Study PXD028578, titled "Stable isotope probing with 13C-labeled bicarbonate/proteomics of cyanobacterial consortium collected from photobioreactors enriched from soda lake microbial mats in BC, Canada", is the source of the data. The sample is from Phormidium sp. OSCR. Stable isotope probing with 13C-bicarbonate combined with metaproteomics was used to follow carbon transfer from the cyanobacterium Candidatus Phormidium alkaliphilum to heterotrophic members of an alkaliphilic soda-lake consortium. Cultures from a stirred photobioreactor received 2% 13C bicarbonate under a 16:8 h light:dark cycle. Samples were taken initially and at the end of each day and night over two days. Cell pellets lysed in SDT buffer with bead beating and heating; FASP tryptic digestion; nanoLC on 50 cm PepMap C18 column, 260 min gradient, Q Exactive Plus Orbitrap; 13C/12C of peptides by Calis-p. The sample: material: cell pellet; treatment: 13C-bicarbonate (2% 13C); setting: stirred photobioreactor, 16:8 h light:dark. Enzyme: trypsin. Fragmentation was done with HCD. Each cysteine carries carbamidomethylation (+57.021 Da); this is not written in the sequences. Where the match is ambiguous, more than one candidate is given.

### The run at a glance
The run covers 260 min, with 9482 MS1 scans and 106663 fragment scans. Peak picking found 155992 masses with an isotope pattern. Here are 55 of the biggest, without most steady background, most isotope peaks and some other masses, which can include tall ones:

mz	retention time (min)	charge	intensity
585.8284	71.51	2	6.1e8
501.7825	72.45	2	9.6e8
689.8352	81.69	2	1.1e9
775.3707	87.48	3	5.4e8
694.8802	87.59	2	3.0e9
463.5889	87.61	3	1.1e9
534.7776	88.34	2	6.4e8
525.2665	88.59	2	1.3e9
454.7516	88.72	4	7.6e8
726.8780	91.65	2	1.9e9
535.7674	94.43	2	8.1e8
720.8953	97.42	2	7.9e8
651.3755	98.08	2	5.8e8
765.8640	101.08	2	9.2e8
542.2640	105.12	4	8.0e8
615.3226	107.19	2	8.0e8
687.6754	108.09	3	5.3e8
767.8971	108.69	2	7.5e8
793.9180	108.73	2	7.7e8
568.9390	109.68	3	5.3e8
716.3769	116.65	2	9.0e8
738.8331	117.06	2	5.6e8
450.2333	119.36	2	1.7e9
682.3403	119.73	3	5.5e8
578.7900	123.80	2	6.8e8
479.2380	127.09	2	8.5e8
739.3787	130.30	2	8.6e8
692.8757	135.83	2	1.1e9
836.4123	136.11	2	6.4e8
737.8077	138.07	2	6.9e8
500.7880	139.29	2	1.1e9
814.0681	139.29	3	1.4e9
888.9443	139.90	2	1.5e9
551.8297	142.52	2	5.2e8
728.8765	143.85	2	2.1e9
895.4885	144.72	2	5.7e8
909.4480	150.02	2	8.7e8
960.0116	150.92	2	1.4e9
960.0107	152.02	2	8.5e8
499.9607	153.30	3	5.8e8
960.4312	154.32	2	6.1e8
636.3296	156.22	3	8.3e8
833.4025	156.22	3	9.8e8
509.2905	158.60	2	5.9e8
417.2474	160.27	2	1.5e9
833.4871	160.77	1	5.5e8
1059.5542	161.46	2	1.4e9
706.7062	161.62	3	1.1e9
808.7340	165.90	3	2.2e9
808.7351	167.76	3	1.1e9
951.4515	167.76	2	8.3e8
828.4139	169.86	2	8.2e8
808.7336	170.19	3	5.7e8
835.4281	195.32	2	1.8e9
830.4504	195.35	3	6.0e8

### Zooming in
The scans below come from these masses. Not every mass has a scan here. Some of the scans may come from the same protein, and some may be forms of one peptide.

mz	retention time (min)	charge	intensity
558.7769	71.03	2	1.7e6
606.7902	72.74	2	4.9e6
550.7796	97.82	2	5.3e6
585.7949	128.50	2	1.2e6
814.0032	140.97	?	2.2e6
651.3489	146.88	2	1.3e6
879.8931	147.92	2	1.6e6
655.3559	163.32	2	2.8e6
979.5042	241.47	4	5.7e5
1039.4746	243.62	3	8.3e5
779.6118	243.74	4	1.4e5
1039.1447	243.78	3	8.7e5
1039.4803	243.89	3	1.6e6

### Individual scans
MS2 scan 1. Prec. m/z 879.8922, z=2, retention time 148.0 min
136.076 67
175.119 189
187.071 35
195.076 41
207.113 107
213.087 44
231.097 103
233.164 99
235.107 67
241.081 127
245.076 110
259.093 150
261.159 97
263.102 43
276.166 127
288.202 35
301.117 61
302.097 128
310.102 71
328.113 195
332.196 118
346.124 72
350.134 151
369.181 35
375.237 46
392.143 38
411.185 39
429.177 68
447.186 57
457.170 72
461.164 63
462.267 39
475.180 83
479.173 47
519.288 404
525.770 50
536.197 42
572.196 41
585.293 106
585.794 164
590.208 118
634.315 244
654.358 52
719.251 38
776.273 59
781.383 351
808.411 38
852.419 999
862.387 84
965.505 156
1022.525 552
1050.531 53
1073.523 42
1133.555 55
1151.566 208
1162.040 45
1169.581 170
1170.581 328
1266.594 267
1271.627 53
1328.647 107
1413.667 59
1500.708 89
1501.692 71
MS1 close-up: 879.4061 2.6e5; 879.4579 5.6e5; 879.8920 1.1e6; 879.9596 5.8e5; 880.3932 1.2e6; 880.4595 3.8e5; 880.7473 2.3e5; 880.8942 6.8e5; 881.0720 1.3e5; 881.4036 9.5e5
Best candidate: EESFDEGIAFDGSSIR
Conf.: 99%
Alternative assignments: none found
Peak identities: {"175.12": "y1", "187.07": "int(EG)", "207.11": "int(SF-CO)", "231.10": "a2", "235.11": "int(SF)", "241.08": "b2-H2O", "245.08": "int(DE)", "259.09": "b2", "263.10": "int(FD)", "288.20": "y2", "302.10": "int(DEG)", "328.11": "b3-H2O", "332.20": "int(IAF)", "346.12": "b3", "350.13": "int(SFD)", "375.24": "y3", "392.14": "int(FDE)", "462.27": "y4", "475.18": "b4-H2O", "519.29": "y5", "590.21": "b5-H2O", "634.32": "y6", "719.25": "b6-H2O", "776.27": "b7-H2O", "781.38": "y7", "852.42": "y8", "965.51": "y9", "1022.53": "y10", "1133.56": "y11-H2O", "1151.57": "y11", "1266.59": "y12", "1413.67": "y13", "1500.71": "y14"}

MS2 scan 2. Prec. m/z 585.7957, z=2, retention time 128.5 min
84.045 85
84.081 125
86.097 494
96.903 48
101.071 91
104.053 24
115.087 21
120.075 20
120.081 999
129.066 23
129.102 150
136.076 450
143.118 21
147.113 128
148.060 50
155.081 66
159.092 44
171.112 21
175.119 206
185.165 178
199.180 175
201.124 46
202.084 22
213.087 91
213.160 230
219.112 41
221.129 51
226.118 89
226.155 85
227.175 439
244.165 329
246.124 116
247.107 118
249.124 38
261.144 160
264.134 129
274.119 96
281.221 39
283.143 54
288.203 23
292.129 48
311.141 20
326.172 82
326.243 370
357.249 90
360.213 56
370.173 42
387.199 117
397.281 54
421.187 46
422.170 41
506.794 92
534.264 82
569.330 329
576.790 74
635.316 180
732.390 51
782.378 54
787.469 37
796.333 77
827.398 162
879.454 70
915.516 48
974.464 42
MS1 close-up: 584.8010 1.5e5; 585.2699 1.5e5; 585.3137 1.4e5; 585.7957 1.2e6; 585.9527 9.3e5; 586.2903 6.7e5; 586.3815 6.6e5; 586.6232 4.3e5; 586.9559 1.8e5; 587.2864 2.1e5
Best candidate: QYFYPDLPK
Conf.: 99%
Alternative assignments: none found
Peak identities: {"84.05": "Q-NH3 immonium", "84.08": "K-NH3 immonium", "86.10": "L/I immonium", "101.07": "a1", "120.08": "F immonium", "129.10": "y1-H2O", "136.08": "Y immonium", "147.11": "y1", "213.09": "int(PD)", "226.16": "y2-H2O", "244.17": "y2", "264.13": "a2", "274.12": "b2-H2O", "283.14": "int(YF-CO)", "292.13": "b2", "311.14": "int(YF)", "326.17": "int(PDL)", "357.25": "y3", "421.19": "b3-H2O", "422.17": "b3-NH3", "569.33": "y5", "576.79": "precursor-H2O²⁺", "732.39": "y6", "796.33": "b6-H2O", "879.45": "y7"}

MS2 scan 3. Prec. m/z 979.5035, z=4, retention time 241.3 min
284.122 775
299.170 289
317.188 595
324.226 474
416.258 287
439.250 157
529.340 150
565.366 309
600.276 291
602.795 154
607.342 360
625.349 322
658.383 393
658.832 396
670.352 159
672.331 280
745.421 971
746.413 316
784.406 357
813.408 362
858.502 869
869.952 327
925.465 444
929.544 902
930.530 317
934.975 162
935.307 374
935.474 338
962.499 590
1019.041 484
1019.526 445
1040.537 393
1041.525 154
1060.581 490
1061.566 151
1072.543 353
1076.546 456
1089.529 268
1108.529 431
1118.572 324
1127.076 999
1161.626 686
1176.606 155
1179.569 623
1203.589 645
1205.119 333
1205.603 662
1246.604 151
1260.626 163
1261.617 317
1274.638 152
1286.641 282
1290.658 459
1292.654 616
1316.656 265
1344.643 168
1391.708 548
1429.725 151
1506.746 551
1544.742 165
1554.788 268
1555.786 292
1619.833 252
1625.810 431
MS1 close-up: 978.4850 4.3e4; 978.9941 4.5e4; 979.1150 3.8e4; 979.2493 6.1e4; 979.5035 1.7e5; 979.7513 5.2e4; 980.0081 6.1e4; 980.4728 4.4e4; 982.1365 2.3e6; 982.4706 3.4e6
Best candidate: DSVPLILQSCLDYGVTDLGQIAYVLATAEHESHLGK picked at isotope +2
Conf.: 90%
Alternative assignments: none found
Peak identities: {"284.12": "b3-H2O", "299.17": "int(LGQ)", "324.23": "int(PLI)", "565.37": "int(PLILQ)", "607.34": "b6-H2O", "625.35": "b6", "670.35": "y6", "813.41": "y15²⁺", "869.95": "y16²⁺", "925.47": "y17-NH3²⁺", "962.50": "y18²⁺", "1019.04": "y19²⁺", "1076.55": "y20²⁺", "1108.53": "y10", "1118.57": "y21-NH3²⁺", "1127.08": "y21²⁺", "1176.61": "y22²⁺", "1179.57": "y11", "1205.12": "y23²⁺", "1274.64": "y12-H2O", "1286.64": "y24²⁺", "1292.65": "y12", "1391.71": "y13", "1544.74": "b14-NH3", "1554.79": "y14", "1555.79": "y14 13C", "1625.81": "y15"}

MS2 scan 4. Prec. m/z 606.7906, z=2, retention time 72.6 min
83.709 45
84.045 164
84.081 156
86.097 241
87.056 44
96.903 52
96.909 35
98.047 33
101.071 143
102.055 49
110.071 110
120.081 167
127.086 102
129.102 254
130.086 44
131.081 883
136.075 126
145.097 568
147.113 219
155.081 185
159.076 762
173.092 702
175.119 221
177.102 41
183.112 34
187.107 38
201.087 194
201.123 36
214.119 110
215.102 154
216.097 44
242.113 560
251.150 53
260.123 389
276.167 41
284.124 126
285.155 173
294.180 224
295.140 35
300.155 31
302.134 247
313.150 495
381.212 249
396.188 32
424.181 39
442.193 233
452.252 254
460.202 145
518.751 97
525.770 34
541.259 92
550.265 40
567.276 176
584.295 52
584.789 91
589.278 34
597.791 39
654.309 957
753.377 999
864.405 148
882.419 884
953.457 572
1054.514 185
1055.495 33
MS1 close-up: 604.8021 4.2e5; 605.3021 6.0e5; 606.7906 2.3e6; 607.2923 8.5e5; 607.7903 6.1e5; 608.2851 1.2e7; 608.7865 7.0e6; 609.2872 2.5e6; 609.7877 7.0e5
Best candidate: SATAEVSDASFK
Conf.: 99%
Alternative assignments: none found
Peak identities: {"84.05": "E-H2O immonium", "84.08": "K-NH3 immonium", "102.06": "E immonium", "120.08": "F immonium", "129.10": "y1-H2O", "130.09": "y1-NH3", "131.08": "a2", "145.10": "int(AT-CO)", "147.11": "y1", "155.08": "int(AT-H2O)", "159.08": "b2", "173.09": "int(AT)", "187.11": "int(VS)", "201.09": "int(AE)", "242.11": "b3-H2O", "260.12": "b3", "284.12": "int(TAE-H2O)", "294.18": "y2", "300.16": "int(AEV)", "302.13": "int(TAE)", "313.15": "b4-H2O", "381.21": "y3", "442.19": "b5-H2O", "452.25": "y4", "460.20": "b5", "518.75": "y10-H2O²⁺", "541.26": "b6-H2O", "567.28": "y5", "654.31": "y6", "753.38": "y7", "864.41": "y8-H2O", "882.42": "y8", "953.46": "y9"}

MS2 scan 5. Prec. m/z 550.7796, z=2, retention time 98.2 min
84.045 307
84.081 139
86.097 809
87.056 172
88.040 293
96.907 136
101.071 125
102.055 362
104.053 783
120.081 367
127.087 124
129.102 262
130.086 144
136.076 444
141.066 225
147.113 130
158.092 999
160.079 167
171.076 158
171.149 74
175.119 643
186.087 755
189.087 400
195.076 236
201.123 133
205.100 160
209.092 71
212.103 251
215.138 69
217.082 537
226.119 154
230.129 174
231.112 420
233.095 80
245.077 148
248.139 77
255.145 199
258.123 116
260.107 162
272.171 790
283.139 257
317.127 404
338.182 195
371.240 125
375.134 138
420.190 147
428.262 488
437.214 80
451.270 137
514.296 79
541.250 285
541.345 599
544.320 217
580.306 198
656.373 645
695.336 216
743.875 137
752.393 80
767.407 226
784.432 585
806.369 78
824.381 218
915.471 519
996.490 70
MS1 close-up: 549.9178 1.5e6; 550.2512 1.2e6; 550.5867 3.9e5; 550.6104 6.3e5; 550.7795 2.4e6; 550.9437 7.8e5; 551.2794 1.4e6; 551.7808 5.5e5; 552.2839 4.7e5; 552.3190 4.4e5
Best candidate: NAMQDLGVPR
Conf.: 99%
Alternative assignments: none found
Peak identities: {"84.05": "Q-NH3 immonium", "86.10": "L/I immonium", "87.06": "a1", "88.04": "D immonium", "101.07": "Q immonium", "104.05": "M immonium", "158.09": "a2", "175.12": "y1", "186.09": "b2", "255.15": "y2-NH3", "260.11": "int(MQ)", "272.17": "y2", "317.13": "b3", "371.24": "y3", "375.13": "int(MQD)", "428.26": "y4", "541.35": "y5", "656.37": "y6", "767.41": "y7-NH3", "784.43": "y7", "915.47": "y8"}

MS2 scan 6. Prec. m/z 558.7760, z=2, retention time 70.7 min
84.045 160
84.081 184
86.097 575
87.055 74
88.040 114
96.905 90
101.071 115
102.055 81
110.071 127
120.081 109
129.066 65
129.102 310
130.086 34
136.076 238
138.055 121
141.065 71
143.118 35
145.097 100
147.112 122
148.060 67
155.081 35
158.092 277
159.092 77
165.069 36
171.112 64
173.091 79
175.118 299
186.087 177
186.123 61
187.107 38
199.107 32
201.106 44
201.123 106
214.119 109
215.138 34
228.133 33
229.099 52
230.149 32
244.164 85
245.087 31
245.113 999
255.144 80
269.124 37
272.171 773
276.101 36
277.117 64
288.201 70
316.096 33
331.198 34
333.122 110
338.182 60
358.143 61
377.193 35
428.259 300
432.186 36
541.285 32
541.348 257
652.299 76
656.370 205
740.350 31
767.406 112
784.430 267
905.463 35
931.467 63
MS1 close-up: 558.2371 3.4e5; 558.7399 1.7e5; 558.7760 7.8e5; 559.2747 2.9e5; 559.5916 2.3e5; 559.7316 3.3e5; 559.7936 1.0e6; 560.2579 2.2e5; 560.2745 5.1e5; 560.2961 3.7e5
Relative to scan 5, this peptide measures about 15.99 Da heavier. Shared peaks include scan 5's b2, y1, y2, y4, y5, y6 and y7. Moved by the same mass: scan 5's b3 to 333.12, y8 to 931.47.
Best candidate: NAM(ox)QDLGVPR
Conf.: 99%
Alternative assignments: none found
Peak identities: {"84.05": "Q-NH3 immonium", "86.10": "L/I immonium", "87.06": "a1", "88.04": "D immonium", "101.07": "Q immonium", "143.12": "int(LG-CO)", "158.09": "a2", "171.11": "int(LG)", "175.12": "y1", "186.09": "b2", "255.14": "y2-NH3", "269.12": "b3-CH4SO", "272.17": "y2", "276.10": "int(M(ox)Q)", "316.10": "b3-NH3", "333.12": "b3", "428.26": "y4", "541.35": "y5", "656.37": "y6", "767.41": "y7-NH3", "784.43": "y7", "931.47": "y8"}

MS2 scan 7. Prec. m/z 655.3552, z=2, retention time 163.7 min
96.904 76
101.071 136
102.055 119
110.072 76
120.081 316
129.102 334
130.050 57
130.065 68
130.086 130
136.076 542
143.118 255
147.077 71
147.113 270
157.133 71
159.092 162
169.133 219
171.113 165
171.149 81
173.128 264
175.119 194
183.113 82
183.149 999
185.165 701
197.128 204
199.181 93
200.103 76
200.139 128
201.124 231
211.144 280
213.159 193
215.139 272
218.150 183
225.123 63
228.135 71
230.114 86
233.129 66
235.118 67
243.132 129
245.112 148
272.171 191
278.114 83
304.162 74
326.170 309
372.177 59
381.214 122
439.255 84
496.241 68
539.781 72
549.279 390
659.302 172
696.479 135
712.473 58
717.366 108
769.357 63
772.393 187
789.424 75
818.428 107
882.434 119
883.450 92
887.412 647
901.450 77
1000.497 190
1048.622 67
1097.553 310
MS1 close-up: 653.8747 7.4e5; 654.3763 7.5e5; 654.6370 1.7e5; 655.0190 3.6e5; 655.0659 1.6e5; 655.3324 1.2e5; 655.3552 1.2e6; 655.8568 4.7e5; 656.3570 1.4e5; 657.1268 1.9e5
Best candidate: VIPIDIYDYAK
Conf.: 99%
Alternative assignments: none found
Peak identities: {"129.10": "y1-H2O", "130.09": "y1-NH3", "136.08": "Y immonium", "147.11": "y1", "185.17": "a2", "200.14": "y2-H2O", "201.12": "y2-NH3", "213.16": "b2", "218.15": "y2", "326.17": "int(PID)", "381.21": "y3", "439.26": "int(IPID)", "496.24": "y4", "549.28": "y9²⁺", "659.30": "y5", "772.39": "y6", "887.41": "y7", "1000.50": "y8", "1097.55": "y9"}

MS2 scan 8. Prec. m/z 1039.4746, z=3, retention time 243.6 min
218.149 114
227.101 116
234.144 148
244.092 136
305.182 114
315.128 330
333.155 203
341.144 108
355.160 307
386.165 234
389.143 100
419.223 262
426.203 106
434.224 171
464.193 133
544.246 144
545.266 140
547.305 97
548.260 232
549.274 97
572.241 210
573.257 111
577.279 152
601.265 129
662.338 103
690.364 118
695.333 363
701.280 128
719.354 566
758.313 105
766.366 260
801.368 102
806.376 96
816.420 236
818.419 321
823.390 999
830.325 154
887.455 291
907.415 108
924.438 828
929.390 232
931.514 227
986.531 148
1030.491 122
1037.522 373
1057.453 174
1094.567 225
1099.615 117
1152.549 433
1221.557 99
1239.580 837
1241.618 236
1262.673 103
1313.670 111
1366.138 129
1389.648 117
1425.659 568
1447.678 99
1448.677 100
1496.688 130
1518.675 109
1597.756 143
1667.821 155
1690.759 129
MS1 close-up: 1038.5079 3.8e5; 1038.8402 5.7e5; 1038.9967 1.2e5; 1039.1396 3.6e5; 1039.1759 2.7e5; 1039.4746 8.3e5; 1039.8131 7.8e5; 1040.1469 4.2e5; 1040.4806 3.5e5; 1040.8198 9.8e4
Best candidate: AGTDAWEEVQKGFEAAWSDLTGAFENASK picked at isotope +1
Conf.: 65%
Alternative assignments: AGTDAWEEVQ(deam)KGFEAAWSDLTGAFENASK (confidence 20%)
The extra dalton could be deamidation or an isotope peak.
Peak identities under the best match: {"234.14": "y2", "244.09": "int(EN)", "305.18": "y3", "315.13": "int(ENA)", "389.14": "int(WSD)", "419.22": "y4", "548.26": "y5", "695.33": "y6", "766.37": "y7", "801.37": "b15-H2O²⁺", "823.39": "y8", "907.42": "y9-NH3", "924.44": "y9", "1037.52": "y10", "1152.55": "y11", "1239.58": "y12", "1425.66": "y13", "1496.69": "y14", "1690.76": "b16"}

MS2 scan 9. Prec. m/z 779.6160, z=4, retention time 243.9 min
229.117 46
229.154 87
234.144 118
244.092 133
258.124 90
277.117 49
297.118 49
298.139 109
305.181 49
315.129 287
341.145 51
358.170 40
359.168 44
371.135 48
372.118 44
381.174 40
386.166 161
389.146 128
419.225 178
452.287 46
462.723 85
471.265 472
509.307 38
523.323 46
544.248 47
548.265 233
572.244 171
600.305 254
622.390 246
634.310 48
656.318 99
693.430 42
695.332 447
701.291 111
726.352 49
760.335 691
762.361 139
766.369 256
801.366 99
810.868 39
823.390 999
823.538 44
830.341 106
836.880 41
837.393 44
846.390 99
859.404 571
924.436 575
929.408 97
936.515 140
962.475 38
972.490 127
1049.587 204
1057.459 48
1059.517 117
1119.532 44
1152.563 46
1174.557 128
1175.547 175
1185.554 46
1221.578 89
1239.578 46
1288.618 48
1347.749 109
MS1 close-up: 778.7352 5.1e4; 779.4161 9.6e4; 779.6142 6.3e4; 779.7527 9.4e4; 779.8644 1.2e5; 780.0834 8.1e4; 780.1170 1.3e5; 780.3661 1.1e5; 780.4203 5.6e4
Best candidate: AGTDAWEEVQKGFEAAWSDLTGAFENASK
Conf.: 90%
Alternative assignments: none found
Peak identities: {"234.14": "y2", "297.12": "int(ENA-H2O)", "305.18": "y3", "315.13": "int(ENA)", "371.14": "int(WSD-H2O)", "389.15": "int(WSD)", "419.23": "y4", "462.72": "y9²⁺", "548.27": "y5", "695.33": "y6", "766.37": "y7", "801.37": "b15-H2O²⁺", "823.39": "y8", "836.88": "b16-H2O²⁺", "924.44": "y9", "1119.53": "y21-H2O²⁺", "1221.58": "y12-H2O", "1239.58": "y12"}

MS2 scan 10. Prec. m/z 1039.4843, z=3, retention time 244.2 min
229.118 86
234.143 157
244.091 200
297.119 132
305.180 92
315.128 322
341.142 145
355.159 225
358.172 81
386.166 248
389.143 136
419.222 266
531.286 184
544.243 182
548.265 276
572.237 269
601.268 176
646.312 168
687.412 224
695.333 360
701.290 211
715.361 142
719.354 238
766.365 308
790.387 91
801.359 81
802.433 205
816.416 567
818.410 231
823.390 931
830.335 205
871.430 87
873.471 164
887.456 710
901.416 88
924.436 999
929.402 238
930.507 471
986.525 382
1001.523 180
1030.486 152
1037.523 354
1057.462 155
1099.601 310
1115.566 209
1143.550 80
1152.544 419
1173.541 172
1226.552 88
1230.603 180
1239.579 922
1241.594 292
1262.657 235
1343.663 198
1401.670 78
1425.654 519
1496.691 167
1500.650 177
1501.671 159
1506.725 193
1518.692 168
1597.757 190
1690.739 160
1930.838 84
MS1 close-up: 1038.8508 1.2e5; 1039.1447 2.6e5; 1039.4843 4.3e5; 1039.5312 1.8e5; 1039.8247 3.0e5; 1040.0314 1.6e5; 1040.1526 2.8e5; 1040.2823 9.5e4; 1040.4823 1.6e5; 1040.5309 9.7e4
Best candidate: AGTDAWEEVQKGFEAAWSDLTGAFENASK picked at isotope +1
Conf.: 90%
Alternative assignments: none found
Peak identities: {"234.14": "y2", "297.12": "int(ENA-H2O)", "305.18": "y3", "315.13": "int(ENA)", "389.14": "int(WSD)", "419.22": "y4", "548.27": "y5", "695.33": "y6", "766.37": "y7", "801.36": "b15-H2O²⁺", "823.39": "y8", "924.44": "y9", "1037.52": "y10", "1152.54": "y11", "1239.58": "y12", "1425.65": "y13", "1496.69": "y14"}

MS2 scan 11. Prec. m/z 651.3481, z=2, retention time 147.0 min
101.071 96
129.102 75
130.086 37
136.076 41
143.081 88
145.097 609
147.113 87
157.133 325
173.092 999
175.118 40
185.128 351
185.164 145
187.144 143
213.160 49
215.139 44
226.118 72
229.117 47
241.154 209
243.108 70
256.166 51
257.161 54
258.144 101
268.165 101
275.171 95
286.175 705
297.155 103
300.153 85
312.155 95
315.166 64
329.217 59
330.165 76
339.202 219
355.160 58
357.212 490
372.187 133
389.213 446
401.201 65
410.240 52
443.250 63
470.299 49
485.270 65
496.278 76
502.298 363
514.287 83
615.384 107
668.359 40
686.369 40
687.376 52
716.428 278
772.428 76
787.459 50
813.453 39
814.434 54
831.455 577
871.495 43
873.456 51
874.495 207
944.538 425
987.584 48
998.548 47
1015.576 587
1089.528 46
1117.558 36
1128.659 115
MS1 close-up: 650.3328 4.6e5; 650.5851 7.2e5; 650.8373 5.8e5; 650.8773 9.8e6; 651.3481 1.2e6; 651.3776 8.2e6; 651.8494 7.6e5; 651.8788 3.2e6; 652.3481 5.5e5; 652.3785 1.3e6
Best candidate: ALDMVLNQIER
Conf.: 90%
Alternative assignments: none found
Peak identities: {"101.07": "Q immonium", "157.13": "a2", "175.12": "y1", "185.13": "b2", "300.15": "b3", "772.43": "y6", "871.50": "y7", "1117.56": "y9"}
Probably mixed in: TAIAIDTIINQK (2+), giving y1 147.11, b2 173.09, y2 275.17, b3 286.18, b4 357.21, y3 389.21, b5 470.30, y4 502.30, y5 615.38, b7 686.37, y6 716.43, y7 831.46, y8 944.54, y9 1015.58, y10 1128.66

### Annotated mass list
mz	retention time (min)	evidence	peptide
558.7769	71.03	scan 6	NAM(ox)QDLGVPR
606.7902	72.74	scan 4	SATAEVSDASFK
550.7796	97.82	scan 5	NAMQDLGVPR
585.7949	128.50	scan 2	QYFYPDLPK
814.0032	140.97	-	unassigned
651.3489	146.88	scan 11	ALDMVLNQIER
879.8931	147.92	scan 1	EESFDEGIAFDGSSIR
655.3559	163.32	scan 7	VIPIDIYDYAK
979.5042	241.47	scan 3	DSVPLILQSCLDYGVTDLGQIAYVLATAEHESHLGK picked at isotope +2
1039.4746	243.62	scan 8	AGTDAWEEVQKGFEAAWSDLTGAFENASK picked at isotope +1 (uncertain)
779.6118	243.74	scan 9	AGTDAWEEVQKGFEAAWSDLTGAFENASK
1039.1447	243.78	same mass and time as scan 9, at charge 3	AGTDAWEEVQKGFEAAWSDLTGAFENASK
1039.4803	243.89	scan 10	AGTDAWEEVQKGFEAAWSDLTGAFENASK picked at isotope +1